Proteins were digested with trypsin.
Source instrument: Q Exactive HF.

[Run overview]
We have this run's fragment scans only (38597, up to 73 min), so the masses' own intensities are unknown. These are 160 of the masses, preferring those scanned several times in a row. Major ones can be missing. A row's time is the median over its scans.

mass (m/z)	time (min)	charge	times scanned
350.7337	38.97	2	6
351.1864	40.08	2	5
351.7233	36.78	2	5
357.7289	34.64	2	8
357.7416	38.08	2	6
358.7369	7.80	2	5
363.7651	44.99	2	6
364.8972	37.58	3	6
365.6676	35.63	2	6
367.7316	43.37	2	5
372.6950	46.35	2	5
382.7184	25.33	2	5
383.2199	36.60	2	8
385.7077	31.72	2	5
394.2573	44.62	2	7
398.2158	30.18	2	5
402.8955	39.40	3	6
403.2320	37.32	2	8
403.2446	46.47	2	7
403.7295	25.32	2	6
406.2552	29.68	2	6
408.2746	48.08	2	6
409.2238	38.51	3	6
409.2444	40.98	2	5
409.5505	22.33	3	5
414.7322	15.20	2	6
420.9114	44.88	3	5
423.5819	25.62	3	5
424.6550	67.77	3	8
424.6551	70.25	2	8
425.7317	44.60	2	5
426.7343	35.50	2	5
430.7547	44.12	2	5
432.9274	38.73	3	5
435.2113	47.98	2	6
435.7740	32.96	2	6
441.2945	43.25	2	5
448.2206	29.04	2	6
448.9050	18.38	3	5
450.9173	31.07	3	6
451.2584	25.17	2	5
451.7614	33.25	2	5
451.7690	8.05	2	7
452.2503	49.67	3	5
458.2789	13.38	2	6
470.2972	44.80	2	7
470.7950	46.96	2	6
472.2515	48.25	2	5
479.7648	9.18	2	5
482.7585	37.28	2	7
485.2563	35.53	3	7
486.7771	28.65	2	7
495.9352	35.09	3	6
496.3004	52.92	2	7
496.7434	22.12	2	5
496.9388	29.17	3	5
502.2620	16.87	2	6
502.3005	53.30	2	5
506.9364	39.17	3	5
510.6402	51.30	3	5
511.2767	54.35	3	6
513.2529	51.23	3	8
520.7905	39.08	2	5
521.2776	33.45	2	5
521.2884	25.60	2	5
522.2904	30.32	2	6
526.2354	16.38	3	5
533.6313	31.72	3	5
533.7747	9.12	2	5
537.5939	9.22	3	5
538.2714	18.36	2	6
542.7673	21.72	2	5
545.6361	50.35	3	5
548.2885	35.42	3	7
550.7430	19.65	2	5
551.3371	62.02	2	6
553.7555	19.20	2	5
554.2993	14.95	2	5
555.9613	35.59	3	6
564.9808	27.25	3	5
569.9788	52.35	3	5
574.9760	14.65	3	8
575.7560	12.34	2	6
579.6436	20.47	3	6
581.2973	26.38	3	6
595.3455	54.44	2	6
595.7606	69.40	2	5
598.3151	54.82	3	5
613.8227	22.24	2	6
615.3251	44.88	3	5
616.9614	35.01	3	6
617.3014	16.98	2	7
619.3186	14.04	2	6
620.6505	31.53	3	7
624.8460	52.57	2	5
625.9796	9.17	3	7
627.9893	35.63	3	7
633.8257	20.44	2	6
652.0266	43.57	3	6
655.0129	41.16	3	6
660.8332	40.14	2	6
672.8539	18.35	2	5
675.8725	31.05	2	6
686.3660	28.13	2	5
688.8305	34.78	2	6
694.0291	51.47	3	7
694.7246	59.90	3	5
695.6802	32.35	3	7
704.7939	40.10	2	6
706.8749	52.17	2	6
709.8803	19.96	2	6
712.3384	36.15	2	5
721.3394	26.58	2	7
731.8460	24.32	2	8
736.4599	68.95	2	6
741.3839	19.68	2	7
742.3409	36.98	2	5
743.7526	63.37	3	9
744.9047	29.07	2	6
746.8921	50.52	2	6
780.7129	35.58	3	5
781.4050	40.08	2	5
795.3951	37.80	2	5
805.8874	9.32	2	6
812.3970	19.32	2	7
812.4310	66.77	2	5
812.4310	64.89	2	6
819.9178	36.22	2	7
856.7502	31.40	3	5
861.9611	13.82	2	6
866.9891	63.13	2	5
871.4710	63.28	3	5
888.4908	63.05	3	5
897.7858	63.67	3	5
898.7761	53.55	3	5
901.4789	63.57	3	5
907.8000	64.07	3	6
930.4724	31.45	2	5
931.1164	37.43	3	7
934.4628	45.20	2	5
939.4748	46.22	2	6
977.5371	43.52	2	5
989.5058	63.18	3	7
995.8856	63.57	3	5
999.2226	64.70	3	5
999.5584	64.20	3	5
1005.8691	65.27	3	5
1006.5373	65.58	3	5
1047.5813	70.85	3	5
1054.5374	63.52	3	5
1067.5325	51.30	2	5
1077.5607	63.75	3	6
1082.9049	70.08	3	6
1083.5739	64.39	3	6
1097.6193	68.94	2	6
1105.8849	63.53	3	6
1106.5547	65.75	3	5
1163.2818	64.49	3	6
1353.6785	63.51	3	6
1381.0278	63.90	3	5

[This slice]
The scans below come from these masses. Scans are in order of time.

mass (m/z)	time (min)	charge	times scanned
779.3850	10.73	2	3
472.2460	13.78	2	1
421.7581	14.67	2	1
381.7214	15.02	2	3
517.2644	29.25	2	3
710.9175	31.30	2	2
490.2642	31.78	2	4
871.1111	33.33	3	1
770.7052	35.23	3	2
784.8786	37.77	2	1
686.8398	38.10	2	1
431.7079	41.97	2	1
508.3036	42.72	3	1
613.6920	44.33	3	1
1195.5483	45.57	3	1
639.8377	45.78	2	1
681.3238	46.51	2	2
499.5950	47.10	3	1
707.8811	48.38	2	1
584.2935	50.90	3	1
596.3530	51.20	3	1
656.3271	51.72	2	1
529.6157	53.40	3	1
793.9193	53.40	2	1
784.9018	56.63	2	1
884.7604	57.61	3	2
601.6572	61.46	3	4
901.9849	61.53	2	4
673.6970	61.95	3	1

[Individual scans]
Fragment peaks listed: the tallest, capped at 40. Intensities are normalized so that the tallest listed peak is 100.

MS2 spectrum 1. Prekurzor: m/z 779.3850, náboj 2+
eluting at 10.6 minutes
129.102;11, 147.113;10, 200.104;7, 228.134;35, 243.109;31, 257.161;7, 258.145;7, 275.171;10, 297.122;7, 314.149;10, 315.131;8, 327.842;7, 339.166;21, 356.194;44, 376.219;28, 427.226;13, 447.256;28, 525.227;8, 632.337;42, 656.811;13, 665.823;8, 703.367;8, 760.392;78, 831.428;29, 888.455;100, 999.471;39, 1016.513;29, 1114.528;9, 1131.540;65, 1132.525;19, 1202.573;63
Hits:
1) INQADQGAGGAQTAQK | almost certain
Fragment matches:
mz,ion
129.102,y1-H2O
147.113,y1
200.104,int. QA
228.134,b2
243.109,int. NQ
257.161,y2-H2O
258.145,y2-NH3
275.171,y2
314.149,int. NQA
315.131,int. QAD
339.166,b3-NH3
356.194,b3
427.226,b4
447.256,y4
525.227,b5-NH3
656.811,y14-H2O^2
665.823,y14^2
703.367,y7
760.392,y8
831.428,y9
888.455,y10
999.471,y11-NH3
1016.513,y11
1114.528,y12-NH3
1131.540,y12
1202.573,y13

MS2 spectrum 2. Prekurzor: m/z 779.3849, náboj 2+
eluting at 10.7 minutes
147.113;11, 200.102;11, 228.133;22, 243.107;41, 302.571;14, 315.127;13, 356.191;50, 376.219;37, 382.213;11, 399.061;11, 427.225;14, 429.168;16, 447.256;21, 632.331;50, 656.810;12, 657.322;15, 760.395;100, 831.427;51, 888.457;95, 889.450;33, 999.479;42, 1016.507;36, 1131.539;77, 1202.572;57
The same precursor as scan 1 and at about the same time. Shared peaks include that scan's y1, y4, y8, y9, y10, y11, y12 and y13.
Hits:
1) INQADQGAGGAQTAQK | almost certain
Fragment matches:
mz,ion
147.113,y1
200.102,int. QA
228.133,b2
243.107,int. NQ
315.127,int. QAD
356.191,b3
427.225,b4
429.168,int. NQAD
447.256,y4
656.810,y14-H2O^2
760.395,y8
831.427,y9
888.457,y10
999.479,y11-NH3
1016.507,y11
1131.539,y12
1202.572,y13

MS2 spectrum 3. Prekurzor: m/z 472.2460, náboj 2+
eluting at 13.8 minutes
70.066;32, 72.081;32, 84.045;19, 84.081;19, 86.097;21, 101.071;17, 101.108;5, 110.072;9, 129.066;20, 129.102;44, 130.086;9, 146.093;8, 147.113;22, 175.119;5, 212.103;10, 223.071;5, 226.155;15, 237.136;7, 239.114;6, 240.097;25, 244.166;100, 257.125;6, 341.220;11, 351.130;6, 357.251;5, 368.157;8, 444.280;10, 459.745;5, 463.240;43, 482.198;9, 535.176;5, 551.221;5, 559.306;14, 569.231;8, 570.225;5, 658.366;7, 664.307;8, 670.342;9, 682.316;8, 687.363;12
Hits:
1) QQQDSLPK | almost certain
Fragment matches:
mz,ion
70.066,immonium P
84.045,immonium Q-NH3
84.081,immonium K-NH3
86.097,immonium L/I
101.071,a1
101.108,immonium K
129.102,y1-H2O
130.086,y1-NH3
147.113,y1
226.155,y2-H2O
239.114,b2-H2O
240.097,b2-NH3
244.166,y2
257.125,b2
357.251,y3
368.157,b3-NH3
444.280,y4
463.240,prec-H2O^2
482.198,b4-H2O
559.306,y5
569.231,b5-H2O
570.225,b5-NH3
670.342,y6-NH3
682.316,b6-H2O
687.363,y6

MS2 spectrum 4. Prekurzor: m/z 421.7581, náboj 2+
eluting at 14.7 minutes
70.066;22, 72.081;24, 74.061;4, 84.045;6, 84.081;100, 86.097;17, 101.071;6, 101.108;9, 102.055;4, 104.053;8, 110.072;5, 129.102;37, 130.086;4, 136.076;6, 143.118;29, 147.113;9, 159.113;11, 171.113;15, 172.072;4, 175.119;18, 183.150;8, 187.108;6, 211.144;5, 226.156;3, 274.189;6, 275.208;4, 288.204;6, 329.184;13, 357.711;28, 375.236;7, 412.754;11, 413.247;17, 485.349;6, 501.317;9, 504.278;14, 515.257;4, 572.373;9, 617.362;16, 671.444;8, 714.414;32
Hits:
1) KPLDTLR | highly likely
Fragment matches:
mz,ion
70.066,immonium P
74.061,immonium T
84.081,immonium K-NH3
86.097,immonium L/I
101.108,a1
175.119,y1
226.156,b2
288.204,y2
357.711,y6^2
412.754,prec-H2O^2
413.247,prec-NH3^2
504.278,y4
617.362,y5
714.414,y6

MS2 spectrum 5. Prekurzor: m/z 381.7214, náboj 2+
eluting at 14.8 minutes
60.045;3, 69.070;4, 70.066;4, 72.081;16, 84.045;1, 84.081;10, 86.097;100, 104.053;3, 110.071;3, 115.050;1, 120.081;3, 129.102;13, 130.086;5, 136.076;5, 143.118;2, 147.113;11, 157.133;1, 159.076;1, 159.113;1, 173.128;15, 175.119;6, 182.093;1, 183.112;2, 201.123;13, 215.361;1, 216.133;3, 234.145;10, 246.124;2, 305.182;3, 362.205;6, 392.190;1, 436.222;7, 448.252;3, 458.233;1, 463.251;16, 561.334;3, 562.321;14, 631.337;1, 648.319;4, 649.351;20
Hits:
1) ISVTGASK | almost certain
Fragment matches:
mz,ion
60.045,immonium S
72.081,immonium V
84.081,immonium K-NH3
86.097,immonium L/I
129.102,y1-H2O
130.086,y1-NH3
147.113,y1
159.076,int. TG
173.128,a2
183.112,b2-H2O
201.123,b2
216.133,y2-H2O
234.145,y2
305.182,y3
362.205,y4
463.251,y5
562.321,y6
631.337,y7-H2O
649.351,y7

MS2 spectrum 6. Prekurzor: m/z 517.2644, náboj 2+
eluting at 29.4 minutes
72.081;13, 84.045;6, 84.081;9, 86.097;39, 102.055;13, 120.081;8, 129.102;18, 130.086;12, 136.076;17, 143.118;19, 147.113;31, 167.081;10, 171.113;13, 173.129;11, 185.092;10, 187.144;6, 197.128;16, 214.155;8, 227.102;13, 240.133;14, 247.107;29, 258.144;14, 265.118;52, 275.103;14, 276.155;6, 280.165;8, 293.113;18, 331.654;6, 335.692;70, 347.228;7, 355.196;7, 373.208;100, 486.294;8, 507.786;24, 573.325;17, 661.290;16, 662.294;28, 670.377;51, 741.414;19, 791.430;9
Hits:
1) EYAPSIPEK | almost certain
Fragment matches:
mz,ion
84.045,immonium E-H2O
84.081,immonium K-NH3
86.097,immonium L/I
102.055,a1
129.102,y1-H2O
130.086,y1-NH3
136.076,immonium Y
147.113,y1
167.081,int. PS-H2O
185.092,int. PS
227.102,int. PE
258.144,y2-H2O
265.118,a2
275.103,b2-H2O
276.155,y2
293.113,b2
335.692,y6^2
355.196,y3-H2O
373.208,y3
486.294,y4
573.325,y5
670.377,y6
741.414,y7

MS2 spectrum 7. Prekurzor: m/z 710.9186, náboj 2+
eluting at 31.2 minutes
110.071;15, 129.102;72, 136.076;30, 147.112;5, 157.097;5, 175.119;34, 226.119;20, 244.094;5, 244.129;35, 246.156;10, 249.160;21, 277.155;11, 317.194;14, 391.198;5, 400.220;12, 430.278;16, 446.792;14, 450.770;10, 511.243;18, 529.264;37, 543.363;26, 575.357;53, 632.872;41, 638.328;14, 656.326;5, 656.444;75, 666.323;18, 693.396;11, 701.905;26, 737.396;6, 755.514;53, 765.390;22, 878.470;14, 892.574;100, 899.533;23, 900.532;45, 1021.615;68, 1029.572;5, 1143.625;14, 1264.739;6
Hits:
1) GVDKEHVLLLAAR | almost certain
Fragment matches:
mz,ion
110.071,immonium H
129.102,a2
157.097,b2
175.119,y1
244.129,a3
246.156,y2
317.194,y3
400.220,b4
430.278,y4
446.792,y8^2
529.264,b5
543.363,y5
575.357,y10^2
632.872,y11^2
638.328,a6
656.444,y6
666.323,b6
737.396,a7
755.514,y7
765.390,b7
878.470,b8
892.574,y8
1021.615,y9
1264.739,y11

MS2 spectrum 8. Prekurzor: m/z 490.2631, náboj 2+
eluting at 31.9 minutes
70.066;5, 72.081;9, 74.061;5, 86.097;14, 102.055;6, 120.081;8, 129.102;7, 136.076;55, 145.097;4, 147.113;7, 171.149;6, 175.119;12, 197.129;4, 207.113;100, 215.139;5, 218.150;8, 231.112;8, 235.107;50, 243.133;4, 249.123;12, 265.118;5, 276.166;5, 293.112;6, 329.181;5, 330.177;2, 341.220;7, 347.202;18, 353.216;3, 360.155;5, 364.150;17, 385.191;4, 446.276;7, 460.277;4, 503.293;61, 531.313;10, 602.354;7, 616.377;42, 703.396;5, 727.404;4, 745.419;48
Hits:
1) AYELGVATR | almost certain
Fragment matches:
mz,ion
72.081,immonium V
74.061,immonium T
86.097,immonium L/I
102.055,immonium E
136.076,immonium Y
175.119,y1
207.113,a2
215.139,int. EL-CO
235.107,b2
243.133,int. EL
265.118,int. YE-CO
276.166,y2
293.112,int. YE
329.181,int. GVAT
330.177,y3-NH3
341.220,int. LGVA
347.202,y3
364.150,b3
446.276,y4
503.293,y5
616.377,y6
727.404,y7-H2O
745.419,y7

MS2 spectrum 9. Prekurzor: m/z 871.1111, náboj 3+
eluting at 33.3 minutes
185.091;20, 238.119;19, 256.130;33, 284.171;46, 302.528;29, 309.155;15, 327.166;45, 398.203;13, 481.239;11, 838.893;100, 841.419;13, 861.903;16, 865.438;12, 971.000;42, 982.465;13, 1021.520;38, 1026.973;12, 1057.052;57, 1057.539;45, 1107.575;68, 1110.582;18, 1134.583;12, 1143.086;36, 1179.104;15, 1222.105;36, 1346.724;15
Hits:
1) APSAATATGFYQVHVKEQSELVQK plus a sodium ion in place of a proton (+21.982 Da), site not determined | about even
Fragment matches:
mz,ion
185.091,int. PS
238.119,b3-H2O
256.130,b3
309.155,b4-H2O
327.166,b4
398.203,b5
481.239,b6-H2O
865.438,prec-NH3^3
971.000,y16^2
982.465,y8
1021.520,y17^2
1057.052,y18^2
1107.575,y19^2
1110.582,y9
1134.583,y20-NH3^2
1143.086,y20^2
1222.105,y22^2
1346.724,y11

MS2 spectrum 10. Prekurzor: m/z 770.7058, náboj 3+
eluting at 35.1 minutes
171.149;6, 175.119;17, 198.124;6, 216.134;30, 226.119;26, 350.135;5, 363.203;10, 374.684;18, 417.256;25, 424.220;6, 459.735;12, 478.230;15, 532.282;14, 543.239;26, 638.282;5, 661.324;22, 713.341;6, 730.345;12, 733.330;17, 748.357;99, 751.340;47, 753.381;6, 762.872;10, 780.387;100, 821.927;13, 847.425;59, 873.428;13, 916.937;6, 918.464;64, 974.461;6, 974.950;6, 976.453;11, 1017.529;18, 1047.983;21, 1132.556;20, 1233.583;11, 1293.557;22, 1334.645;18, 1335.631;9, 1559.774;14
Hits:
1) SKFDSWPQSTN[+0.9840]VAVTEDGRGK | more likely than not
Fragment matches:
mz,ion
198.124,b2-H2O
216.134,b2
226.119,int. PQ
350.135,int. FDS
363.203,b3
417.256,y4
478.230,b4
532.282,y5
661.324,y6
733.330,b6-H2O
751.340,b6
780.387,y15^2
873.428,y16^2
916.937,y17^2
974.461,y18^2
976.453,b8
1047.983,y19^2
1334.645,y13
1559.774,y15

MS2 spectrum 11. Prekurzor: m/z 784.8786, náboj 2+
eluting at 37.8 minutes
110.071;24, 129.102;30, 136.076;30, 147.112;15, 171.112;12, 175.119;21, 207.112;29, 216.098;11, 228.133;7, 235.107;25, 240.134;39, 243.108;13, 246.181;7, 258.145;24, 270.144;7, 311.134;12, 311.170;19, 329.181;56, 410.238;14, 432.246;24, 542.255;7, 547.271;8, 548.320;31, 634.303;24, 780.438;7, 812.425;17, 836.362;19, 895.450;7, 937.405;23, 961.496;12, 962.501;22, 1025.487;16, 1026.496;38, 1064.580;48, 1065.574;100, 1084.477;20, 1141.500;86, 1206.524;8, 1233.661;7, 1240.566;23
Hits:
1) GTVAVGFTSN[+0.9840]SDGEVK | almost certain
Fragment matches:
mz,ion
129.102,y1-H2O
147.112,y1
171.112,int. VA
228.133,int. AVG
240.134,b3-H2O
246.181,y2
258.145,b3
311.170,b4-H2O
329.181,b4
410.238,b5-H2O
432.246,y4
547.271,y5
634.303,y6
836.362,y8
937.405,y9
1084.477,y10
1141.500,y11
1240.566,y12

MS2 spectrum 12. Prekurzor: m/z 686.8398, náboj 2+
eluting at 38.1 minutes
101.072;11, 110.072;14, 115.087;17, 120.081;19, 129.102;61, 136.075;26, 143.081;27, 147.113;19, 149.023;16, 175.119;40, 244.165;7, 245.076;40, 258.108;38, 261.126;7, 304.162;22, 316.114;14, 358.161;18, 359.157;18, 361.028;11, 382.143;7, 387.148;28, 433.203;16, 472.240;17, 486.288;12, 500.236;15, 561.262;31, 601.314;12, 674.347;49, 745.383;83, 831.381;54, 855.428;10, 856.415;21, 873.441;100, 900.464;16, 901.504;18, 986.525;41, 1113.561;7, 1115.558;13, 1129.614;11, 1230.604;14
Hits:
1) AADELQALQEER | almost certain
Fragment matches:
mz,ion
101.072,immonium Q
115.087,a2
143.081,b2
175.119,y1
245.076,int. DE
258.108,b3
304.162,y2
316.114,int. ADE
358.161,int. DEL
359.157,a4
387.148,b4
433.203,y3
472.240,a5
500.236,b5
561.262,y4
674.347,y5
745.383,y6
855.428,y7-H2O
856.415,y7-NH3
873.441,y7
986.525,y8
1230.604,y10

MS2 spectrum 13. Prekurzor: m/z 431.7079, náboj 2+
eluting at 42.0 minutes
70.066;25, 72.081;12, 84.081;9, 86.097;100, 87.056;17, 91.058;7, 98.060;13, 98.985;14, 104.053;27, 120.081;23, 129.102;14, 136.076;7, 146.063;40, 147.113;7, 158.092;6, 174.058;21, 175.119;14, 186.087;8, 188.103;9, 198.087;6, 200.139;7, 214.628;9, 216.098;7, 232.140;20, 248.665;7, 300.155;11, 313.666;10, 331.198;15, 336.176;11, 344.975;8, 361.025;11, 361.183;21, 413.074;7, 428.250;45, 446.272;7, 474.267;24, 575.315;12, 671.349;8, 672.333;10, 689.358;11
Hits:
1) [+42.0106]-MNTIGER | almost certain
Fragment matches:
mz,ion
86.097,immonium L/I
87.056,immonium N
104.053,immonium M
146.063,a1
158.092,y1-NH3
174.058,b1
175.119,y1
188.103,int. NT-CO
198.087,int. NT-H2O
216.098,int. NT
300.155,int. IGE
336.176,y6-H2O^2
361.183,y3
474.267,y4
575.315,y5
671.349,y6-H2O
672.333,y6-NH3
689.358,y6

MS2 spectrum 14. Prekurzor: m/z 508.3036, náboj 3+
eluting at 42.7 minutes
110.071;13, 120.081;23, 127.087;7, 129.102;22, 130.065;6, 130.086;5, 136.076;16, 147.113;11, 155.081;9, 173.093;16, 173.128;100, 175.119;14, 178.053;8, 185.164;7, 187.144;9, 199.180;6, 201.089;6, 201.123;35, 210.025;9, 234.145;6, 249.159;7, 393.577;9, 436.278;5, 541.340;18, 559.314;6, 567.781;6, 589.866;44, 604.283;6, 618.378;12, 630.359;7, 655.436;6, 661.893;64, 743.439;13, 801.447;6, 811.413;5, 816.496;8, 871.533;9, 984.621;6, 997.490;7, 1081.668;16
Hits:
1) SLSGPPLKLQEVVR | almost certain
Fragment matches:
mz,ion
127.087,int. GP-CO
155.081,int. GP
173.128,a2
175.119,y1
201.123,b2
541.340,y9^2
589.866,y10^2
618.378,y11^2
630.359,y5
661.893,y12^2
743.439,y6
871.533,y7
984.621,y8
1081.668,y9

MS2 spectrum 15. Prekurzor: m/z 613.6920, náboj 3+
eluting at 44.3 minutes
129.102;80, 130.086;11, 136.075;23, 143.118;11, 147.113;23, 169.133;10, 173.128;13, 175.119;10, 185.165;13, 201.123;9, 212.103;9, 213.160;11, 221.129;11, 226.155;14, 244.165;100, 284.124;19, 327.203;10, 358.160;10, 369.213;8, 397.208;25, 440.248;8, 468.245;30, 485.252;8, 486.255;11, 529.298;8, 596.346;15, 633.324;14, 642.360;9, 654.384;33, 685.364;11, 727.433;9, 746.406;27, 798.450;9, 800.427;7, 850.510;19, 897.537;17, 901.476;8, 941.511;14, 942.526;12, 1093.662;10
Hits:
1) FKDEIIPVPTKIVDPK | highly likely
Fragment matches:
mz,ion
129.102,y1-H2O
130.086,y1-NH3
147.113,y1
226.155,y2-H2O
244.165,y2
327.203,int. PTK
358.160,int. DEI
440.248,y4-H2O
486.255,int. KDEI
633.324,b5
654.384,int. PTKIVD
746.406,b6
798.450,b14^2
897.537,y8
942.526,b8
1093.662,y10

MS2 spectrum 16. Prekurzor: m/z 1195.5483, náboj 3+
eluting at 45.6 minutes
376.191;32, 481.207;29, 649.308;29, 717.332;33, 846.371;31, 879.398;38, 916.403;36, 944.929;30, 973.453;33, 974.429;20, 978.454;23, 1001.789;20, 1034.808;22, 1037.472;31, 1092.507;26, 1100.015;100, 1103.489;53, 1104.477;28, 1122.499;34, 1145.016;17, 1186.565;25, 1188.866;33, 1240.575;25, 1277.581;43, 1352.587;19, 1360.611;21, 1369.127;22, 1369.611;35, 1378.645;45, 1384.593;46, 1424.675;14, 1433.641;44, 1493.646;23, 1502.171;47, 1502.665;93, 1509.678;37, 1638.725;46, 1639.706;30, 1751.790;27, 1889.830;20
Hits:
1) AFFDVHEQEGSHPGGVHLEMTGQNVTEC[+57.0215]IGGSR with an M+2 precursor | almost certain
Fragment matches:
mz,ion
376.191,y4
481.207,b4
649.308,y6
717.332,b6
846.371,b7
879.398,y8
916.403,b17^2
944.929,y17^2
974.429,b8
978.454,y9
1037.472,b19^2
1092.507,y10
1100.015,y21^2
1103.489,b9
1145.016,b21-NH3^2
1188.866,prec-H2O^3
1240.575,y24^2
1277.581,y12
1352.587,b25^2
1360.611,y13-H2O
1369.127,y26^2
1378.645,y13
1384.593,b12
1433.641,y27^2
1493.646,y28-NH3^2
1502.171,y28^2
1502.665,y28^2 M+1
1509.678,y14
1638.725,y15
1751.790,y16

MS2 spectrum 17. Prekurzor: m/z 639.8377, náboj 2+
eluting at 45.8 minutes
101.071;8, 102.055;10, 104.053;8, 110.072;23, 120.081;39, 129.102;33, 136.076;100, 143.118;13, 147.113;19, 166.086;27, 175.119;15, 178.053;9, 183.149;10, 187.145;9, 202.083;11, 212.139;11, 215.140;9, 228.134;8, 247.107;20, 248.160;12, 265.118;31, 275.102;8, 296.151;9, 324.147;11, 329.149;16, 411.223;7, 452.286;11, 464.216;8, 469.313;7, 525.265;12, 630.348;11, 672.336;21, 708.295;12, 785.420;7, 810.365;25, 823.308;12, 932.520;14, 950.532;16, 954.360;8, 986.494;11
Hits:
1) KLVQPPEGTYF | highly likely
Fragment matches:
mz,ion
101.071,immonium Q
102.055,immonium E
120.081,immonium F
136.076,immonium Y
166.086,y1
329.149,y2
452.286,b4-NH3
469.313,b4
810.365,y7
932.520,b9-H2O
950.532,b9

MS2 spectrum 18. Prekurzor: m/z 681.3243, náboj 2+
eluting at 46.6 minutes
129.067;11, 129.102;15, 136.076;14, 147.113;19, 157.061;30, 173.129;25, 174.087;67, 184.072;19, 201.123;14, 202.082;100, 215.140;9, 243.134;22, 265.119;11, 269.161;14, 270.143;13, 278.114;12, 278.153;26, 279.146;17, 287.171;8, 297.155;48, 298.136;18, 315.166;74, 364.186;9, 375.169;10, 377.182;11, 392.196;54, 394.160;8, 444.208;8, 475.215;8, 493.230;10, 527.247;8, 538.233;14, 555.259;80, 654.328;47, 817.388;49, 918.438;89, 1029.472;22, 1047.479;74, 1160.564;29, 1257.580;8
Hits:
1) NSLETYVYNMK | almost certain
Fragment matches:
mz,ion
129.102,y1-H2O
136.076,immonium Y
147.113,y1
173.129,int. SL-CO
174.087,a2
184.072,b2-H2O
201.123,int. SL
202.082,b2
215.140,int. LE-CO
243.134,int. LE
265.119,int. TY
278.114,int. YN
278.153,y2
287.171,a3
297.155,b3-H2O
298.136,b3-NH3
315.166,b3
364.186,int. TYV
375.169,y3-NH3
377.182,int. VYN
392.196,y3
394.160,int. ETY
444.208,b4
493.230,int. ETYV
527.247,b5-H2O
538.233,y4-NH3
555.259,y4
654.328,y5
817.388,y6
918.438,y7
1029.472,y8-H2O
1047.479,y8
1160.564,y9

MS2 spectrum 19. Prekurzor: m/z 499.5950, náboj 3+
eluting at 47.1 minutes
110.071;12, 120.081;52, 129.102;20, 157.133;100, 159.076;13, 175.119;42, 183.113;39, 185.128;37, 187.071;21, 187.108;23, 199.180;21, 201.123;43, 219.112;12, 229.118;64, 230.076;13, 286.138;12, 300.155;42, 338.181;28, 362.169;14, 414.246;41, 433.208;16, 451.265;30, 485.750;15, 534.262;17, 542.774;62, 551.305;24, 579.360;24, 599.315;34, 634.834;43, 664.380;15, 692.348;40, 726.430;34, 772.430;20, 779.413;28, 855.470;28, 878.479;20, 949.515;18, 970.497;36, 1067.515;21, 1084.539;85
Hits:
1) LDAINDEFKLYR | almost certain
Fragment matches:
mz,ion
120.081,immonium F
159.076,int. DA-CO
175.119,y1
187.071,int. DA
201.123,a2
229.118,b2
230.076,int. ND
300.155,b3
338.181,y2
451.265,y3
485.750,y7^2
534.262,y8-NH3^2
542.774,y8^2
579.360,y4
599.315,y9^2
634.834,y10^2
692.348,y11^2
726.430,y5
855.470,y6
970.497,y7
1067.515,y8-NH3
1084.539,y8
Further peaks fit a co-eluting peptide: IADVFAVDIHPAAR (3+), giving b2 185.128, y4 414.246, y5 551.305, y7 779.413, y8 878.479, y9 949.515

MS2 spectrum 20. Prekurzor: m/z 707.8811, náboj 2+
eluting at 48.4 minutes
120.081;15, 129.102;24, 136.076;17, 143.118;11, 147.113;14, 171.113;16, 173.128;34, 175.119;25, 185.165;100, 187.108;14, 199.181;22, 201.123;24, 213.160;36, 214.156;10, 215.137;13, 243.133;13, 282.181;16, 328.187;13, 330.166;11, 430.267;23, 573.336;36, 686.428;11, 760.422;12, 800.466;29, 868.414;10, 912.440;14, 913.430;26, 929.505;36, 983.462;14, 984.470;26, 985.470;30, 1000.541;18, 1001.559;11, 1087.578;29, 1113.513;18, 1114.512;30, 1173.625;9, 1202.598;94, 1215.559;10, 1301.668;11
Hits:
1) IVDSAENLGEVLR | almost certain
Fragment matches:
mz,ion
143.118,int. LG-CO
171.113,int. LG
175.119,y1
185.165,a2
213.160,b2
328.187,b3
573.336,y5
800.466,y7
929.505,y8
1000.541,y9
1087.578,y10
1202.598,y11
1301.668,y12

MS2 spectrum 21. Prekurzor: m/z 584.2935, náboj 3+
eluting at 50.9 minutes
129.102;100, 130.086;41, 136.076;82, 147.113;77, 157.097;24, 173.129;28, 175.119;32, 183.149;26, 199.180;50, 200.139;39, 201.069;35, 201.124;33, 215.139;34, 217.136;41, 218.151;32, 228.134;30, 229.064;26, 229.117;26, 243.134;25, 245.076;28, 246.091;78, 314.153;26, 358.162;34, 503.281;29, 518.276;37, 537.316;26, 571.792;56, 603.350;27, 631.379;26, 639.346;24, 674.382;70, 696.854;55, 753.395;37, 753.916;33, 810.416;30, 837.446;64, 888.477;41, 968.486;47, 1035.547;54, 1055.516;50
Hits:
1) MNLDELFEQKGEVAK | almost certain
Fragment matches:
mz,ion
129.102,y1-H2O
130.086,y1-NH3
147.113,y1
200.139,y2-H2O
201.124,y2-NH3
218.151,y2
229.064,b2-NH3
246.091,b2
358.162,int. LDE
503.281,y5
518.276,y9^2
631.379,y6
639.346,y11^2
696.854,y12^2
753.395,y13^2
810.416,y14^2
888.477,y8
1035.547,y9

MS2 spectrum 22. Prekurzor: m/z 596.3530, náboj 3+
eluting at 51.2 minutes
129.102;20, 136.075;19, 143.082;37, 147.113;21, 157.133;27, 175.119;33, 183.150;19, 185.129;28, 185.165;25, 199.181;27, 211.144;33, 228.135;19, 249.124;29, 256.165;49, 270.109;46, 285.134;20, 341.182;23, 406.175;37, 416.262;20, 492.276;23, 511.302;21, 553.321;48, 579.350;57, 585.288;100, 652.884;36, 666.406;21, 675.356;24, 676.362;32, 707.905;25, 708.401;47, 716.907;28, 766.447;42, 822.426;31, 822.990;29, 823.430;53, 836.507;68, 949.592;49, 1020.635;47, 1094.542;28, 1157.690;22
Hits:
1) AALVQFHALGLLHQIR | almost certain
Fragment matches:
mz,ion
143.082,b2
157.133,int. AL-CO
175.119,y1
185.129,int. AL
228.135,int. VQ
256.165,b3
285.134,int. FH
416.262,y3
511.302,y13^3
553.321,y4
579.350,y10^2
652.884,y11^2
666.406,y5
708.401,y12-NH3^2
716.907,y12^2
766.447,y13^2
822.990,y14^2
836.507,y7
949.592,y8
1020.635,y9
1157.690,y10

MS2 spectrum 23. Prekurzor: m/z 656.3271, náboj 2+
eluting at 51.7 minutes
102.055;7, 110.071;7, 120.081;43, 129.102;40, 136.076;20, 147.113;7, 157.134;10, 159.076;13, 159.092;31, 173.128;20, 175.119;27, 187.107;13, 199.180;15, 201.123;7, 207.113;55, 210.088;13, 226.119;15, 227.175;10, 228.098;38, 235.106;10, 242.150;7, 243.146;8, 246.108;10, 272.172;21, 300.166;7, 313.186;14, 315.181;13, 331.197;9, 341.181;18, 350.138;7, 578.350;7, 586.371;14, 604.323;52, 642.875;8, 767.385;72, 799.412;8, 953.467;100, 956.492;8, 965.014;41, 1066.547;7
Hits:
1) SASIWYGC[+57.0215]VLR | almost certain
Fragment matches:
mz,ion
136.076,immonium Y
159.076,b2
159.092,immonium W
173.128,int. SI-CO
175.119,y1
201.123,int. SI
228.098,b3-H2O
246.108,b3
341.181,b4-H2O
604.323,y5
767.385,y6
953.467,y7
1066.547,y8

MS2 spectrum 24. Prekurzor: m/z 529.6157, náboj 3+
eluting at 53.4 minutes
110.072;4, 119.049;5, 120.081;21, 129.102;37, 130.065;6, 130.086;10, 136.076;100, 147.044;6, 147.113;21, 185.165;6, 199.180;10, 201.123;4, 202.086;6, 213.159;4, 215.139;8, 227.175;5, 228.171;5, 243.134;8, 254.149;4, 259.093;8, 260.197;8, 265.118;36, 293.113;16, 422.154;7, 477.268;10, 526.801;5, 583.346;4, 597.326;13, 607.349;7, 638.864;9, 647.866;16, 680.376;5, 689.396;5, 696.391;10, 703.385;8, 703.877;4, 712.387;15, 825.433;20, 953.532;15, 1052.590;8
Hits:
1) YEEIVKEVSSYLK | almost certain
Fragment matches:
mz,ion
129.102,y1-H2O
130.086,y1-NH3
136.076,immonium Y
147.113,y1
185.165,int. IV-CO
213.159,int. IV
215.139,int. EI-CO
228.171,int. VK
243.134,int. EI
259.093,int. EE
260.197,y2
265.118,a2
293.113,b2
422.154,b3
477.268,y8^2
526.801,y9^2
583.346,y10^2
597.326,y5
638.864,y11-H2O^2
647.866,y11^2
696.391,y6
703.385,y12-H2O^2
703.877,y12-NH3^2
712.387,y12^2
825.433,y7
953.532,y8
1052.590,y9

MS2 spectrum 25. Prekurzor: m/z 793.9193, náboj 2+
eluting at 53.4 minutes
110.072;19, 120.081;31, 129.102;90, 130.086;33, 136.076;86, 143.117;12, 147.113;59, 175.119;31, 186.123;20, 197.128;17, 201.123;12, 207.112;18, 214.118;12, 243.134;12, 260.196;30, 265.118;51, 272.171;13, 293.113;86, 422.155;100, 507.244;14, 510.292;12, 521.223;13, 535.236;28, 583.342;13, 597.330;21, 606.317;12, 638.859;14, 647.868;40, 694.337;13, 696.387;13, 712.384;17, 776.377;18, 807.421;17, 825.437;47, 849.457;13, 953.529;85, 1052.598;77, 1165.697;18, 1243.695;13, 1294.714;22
Same neutral mass as scan 24, in a different charge state and at about the same time. Shared peaks include scan 24's y5, y6, y7, y8, y9, y10^2, y11^2 and y12^2.
Hits:
1) YEEIVKEVSSYLK | almost certain
Fragment matches:
mz,ion
129.102,y1-H2O
130.086,y1-NH3
136.076,immonium Y
147.113,y1
243.134,int. EI
260.196,y2
265.118,a2
293.113,b2
422.155,b3
507.244,a4
510.292,y4
535.236,b4
583.342,y10^2
597.330,y5
638.859,y11-H2O^2
647.868,y11^2
696.387,y6
712.384,y12^2
807.421,y7-H2O
825.437,y7
953.529,y8
1052.598,y9
1165.697,y10
1294.714,y11

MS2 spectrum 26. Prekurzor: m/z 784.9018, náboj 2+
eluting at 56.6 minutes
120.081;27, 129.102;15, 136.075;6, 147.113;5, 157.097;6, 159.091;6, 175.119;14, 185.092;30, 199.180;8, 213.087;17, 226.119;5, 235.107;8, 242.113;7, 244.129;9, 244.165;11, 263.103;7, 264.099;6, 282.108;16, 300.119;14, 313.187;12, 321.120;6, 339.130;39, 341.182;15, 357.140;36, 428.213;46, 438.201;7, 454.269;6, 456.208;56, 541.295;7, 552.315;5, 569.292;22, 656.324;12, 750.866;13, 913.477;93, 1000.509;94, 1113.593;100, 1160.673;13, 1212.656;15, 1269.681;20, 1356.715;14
Hits:
1) DPSGVLSPYTYTLR | almost certain
Fragment matches:
mz,ion
129.102,int. GV-CO
136.075,immonium Y
157.097,int. GV
175.119,y1
185.092,a2
213.087,b2
226.119,int. SGV-H2O
242.113,int. PSG
244.129,int. SGV
282.108,b3-H2O
300.119,b3
339.130,b4-H2O
341.182,int. PSGV
357.140,b4
428.213,a5
438.201,b5-H2O
454.269,int. PSGVL
456.208,b5
541.295,a6
552.315,y4
569.292,b6
656.324,b7
913.477,y7
1000.509,y8
1113.593,y9
1212.656,y10
1269.681,y11
1356.715,y12

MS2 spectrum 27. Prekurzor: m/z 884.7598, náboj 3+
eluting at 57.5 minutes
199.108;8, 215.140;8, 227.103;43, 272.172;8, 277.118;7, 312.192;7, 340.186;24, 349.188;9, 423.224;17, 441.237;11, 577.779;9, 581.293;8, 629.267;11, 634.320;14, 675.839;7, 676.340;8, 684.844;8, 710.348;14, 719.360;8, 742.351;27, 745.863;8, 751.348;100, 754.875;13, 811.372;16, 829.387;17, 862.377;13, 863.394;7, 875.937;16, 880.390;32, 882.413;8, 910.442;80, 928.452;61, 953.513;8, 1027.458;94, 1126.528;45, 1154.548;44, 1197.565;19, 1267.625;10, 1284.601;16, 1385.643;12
Hits:
1) AYHEQLSVPEITSAVFEPSSMMAK | almost certain
Fragment matches:
mz,ion
199.108,int. PE-CO
215.140,int. IT
227.103,int. PE
277.118,int. FE
340.186,int. PEI
349.188,y3
441.237,int. PEIT
577.779,b10^2
629.267,b5
634.320,b11^2
675.839,b12-H2O^2
676.340,b12-H2O^2 M+1
684.844,b12^2
719.360,b13-H2O^2
742.351,b6
751.348,y7
754.875,b14-H2O^2
811.372,b7-H2O
829.387,b7
862.377,y8-H2O
880.390,y8
910.442,b8-H2O
928.452,b8
1027.458,y9
1126.528,y10
1154.548,b10
1197.565,y11
1267.625,b11
1284.601,y12
1385.643,y13

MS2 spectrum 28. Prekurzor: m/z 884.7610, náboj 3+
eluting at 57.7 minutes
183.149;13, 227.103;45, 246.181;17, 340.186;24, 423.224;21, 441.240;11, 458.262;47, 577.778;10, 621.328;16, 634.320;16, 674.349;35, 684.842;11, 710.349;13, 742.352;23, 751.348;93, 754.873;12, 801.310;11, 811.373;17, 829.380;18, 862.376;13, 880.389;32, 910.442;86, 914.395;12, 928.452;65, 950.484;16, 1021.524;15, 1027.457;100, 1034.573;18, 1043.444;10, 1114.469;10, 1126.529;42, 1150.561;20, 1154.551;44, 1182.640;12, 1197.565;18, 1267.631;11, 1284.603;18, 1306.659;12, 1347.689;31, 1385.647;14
The same precursor as scan 27 and at about the same time. Shared peaks include that scan's b12^2, y7, y8, y9, y10, y11, y12 and y13.
Hits:
1) AYHEQLSVPEITSAVFEPSSMMAK | highly likely
Fragment matches:
mz,ion
227.103,int. PE
340.186,int. PEI
577.778,b10^2
634.320,b11^2
684.842,b12^2
742.352,b6
751.348,y7
754.873,b14-H2O^2
811.373,b7-H2O
829.380,b7
862.376,y8-H2O
880.389,y8
910.442,b8-H2O
928.452,b8
1027.457,y9
1126.529,y10
1154.551,b10
1197.565,y11
1267.631,b11
1284.603,y12
1385.647,y13

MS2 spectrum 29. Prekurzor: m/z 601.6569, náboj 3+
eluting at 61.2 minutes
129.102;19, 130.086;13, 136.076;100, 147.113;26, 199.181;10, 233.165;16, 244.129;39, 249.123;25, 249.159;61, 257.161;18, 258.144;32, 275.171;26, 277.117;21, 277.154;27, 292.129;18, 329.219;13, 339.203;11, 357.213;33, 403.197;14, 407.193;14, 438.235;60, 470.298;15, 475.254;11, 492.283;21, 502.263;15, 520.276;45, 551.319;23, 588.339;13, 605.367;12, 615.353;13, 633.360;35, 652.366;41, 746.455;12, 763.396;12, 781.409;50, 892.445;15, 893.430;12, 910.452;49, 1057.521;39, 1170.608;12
Hits:
1) YLSGVILFEETLYQK | almost certain
Fragment matches:
mz,ion
129.102,y1-H2O
130.086,y1-NH3
136.076,immonium Y
147.113,y1
244.129,int. SGV
249.123,int. FE-CO
249.159,a2
257.161,y2-H2O
258.144,y2-NH3
275.171,y2
277.117,int. FE
277.154,b2
292.129,int. YQ
357.213,int. LSGV
403.197,b4-H2O
438.235,y3
492.283,a5
502.263,b5-H2O
520.276,b5
551.319,y4
605.367,a6
615.353,b6-H2O
633.360,b6
652.366,y5
763.396,y6-H2O
781.409,y6
892.445,y7-H2O
893.430,y7-NH3
910.452,y7
1057.521,y8
1170.608,y9

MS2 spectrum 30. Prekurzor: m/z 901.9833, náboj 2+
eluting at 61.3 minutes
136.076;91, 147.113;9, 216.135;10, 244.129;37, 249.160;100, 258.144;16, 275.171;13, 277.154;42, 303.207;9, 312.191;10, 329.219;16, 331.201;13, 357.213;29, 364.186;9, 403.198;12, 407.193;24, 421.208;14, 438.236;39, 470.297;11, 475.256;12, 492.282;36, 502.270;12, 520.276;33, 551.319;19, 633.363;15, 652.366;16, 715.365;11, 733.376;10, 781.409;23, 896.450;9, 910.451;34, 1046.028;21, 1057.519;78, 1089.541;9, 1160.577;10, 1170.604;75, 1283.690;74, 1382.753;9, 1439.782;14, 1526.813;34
The same neutral mass as scan 29, in a different charge state and at about the same time. The peaks in common include that scan's y2, y3, y4, y5, y6, y7, y8 and y9.
Hits:
1) YLSGVILFEETLYQK | almost certain
Fragment matches:
mz,ion
136.076,immonium Y
147.113,y1
244.129,int. SGV
249.160,a2
258.144,y2-NH3
275.171,y2
277.154,b2
357.213,int. LSGV
364.186,b3
403.198,b4-H2O
421.208,b4
438.236,y3
492.282,a5
502.270,b5-H2O
520.276,b5
551.319,y4
633.363,b6
652.366,y5
781.409,y6
910.451,y7
1057.519,y8
1170.604,y9
1283.690,y10
1382.753,y11
1439.782,y12
1526.813,y13

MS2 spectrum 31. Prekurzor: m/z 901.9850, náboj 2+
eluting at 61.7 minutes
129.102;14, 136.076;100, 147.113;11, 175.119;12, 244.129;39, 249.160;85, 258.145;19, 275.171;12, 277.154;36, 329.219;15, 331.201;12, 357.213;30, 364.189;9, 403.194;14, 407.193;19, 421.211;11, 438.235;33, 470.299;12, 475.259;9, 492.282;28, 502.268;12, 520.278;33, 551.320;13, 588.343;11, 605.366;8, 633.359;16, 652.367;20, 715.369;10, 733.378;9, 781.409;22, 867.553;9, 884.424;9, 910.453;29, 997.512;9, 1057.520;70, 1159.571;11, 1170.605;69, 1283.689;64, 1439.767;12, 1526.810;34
The same precursor as scan 30 and at about the same time. Recurring here: scan 30's y5, y6, y7, y8, y9, y10, y12 and y13.
Hits:
1) YLSGVILFEETLYQK | almost certain
Fragment matches:
mz,ion
129.102,y1-H2O
136.076,immonium Y
147.113,y1
244.129,int. SGV
249.160,a2
258.145,y2-NH3
275.171,y2
277.154,b2
357.213,int. LSGV
364.189,b3
403.194,b4-H2O
421.211,b4
438.235,y3
492.282,a5
502.268,b5-H2O
520.278,b5
551.320,y4
605.366,a6
633.359,b6
652.367,y5
781.409,y6
910.453,y7
1057.520,y8
1170.605,y9
1283.689,y10
1439.767,y12
1526.810,y13

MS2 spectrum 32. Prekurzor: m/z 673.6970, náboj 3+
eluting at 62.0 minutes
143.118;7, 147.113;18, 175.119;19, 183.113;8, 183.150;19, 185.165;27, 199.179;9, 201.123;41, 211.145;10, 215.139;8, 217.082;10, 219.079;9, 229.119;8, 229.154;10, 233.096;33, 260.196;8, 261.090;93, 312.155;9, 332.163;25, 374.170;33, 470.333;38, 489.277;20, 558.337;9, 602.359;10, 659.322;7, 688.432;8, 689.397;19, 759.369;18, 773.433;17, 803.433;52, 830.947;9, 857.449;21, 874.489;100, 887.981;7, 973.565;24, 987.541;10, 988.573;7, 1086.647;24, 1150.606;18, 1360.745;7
Hits:
1) EVTSELPIYLANSLNSLR | almost certain
Fragment matches:
mz,ion
175.119,y1
183.150,int. LP-CO
201.123,a2
211.145,int. LP
217.082,int. SE
229.119,b2
312.155,b3-H2O
489.277,y4
602.359,y5
659.322,b6
689.397,y6
803.433,y7
857.449,y8-NH3
874.489,y8
987.541,y9
1150.606,y10
1360.745,y12

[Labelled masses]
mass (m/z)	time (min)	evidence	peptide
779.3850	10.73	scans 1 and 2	INQADQGAGGAQTAQK
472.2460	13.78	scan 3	QQQDSLPK
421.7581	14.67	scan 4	KPLDTLR
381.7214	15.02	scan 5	ISVTGASK
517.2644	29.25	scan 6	EYAPSIPEK
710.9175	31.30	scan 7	GVDKEHVLLLAAR
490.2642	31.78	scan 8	AYELGVATR
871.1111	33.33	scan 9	APSAATATGFYQVHVKEQSELVQK plus a sodium ion in place of a proton (+21.982 Da), site not determined (only a guess)
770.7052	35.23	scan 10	SKFDSWPQSTN[+0.9840]VAVTEDGRGK (uncertain)
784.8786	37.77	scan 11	GTVAVGFTSN[+0.9840]SDGEVK
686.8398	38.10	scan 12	AADELQALQEER
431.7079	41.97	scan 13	[+42.0106]-MNTIGER
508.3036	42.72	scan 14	SLSGPPLKLQEVVR
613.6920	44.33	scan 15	FKDEIIPVPTKIVDPK
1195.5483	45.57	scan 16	AFFDVHEQEGSHPGGVHLEMTGQNVTEC[+57.0215]IGGSR with an M+2 precursor
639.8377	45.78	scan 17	KLVQPPEGTYF
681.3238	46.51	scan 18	NSLETYVYNMK
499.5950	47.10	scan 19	LDAINDEFKLYR
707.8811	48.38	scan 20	IVDSAENLGEVLR
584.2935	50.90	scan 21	MNLDELFEQKGEVAK
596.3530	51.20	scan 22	AALVQFHALGLLHQIR
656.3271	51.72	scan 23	SASIWYGC[+57.0215]VLR
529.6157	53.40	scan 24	YEEIVKEVSSYLK
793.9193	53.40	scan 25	YEEIVKEVSSYLK
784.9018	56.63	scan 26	DPSGVLSPYTYTLR
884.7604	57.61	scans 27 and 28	AYHEQLSVPEITSAVFEPSSMMAK
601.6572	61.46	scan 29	YLSGVILFEETLYQK
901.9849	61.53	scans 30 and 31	YLSGVILFEETLYQK
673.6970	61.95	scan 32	EVTSELPIYLANSLNSLR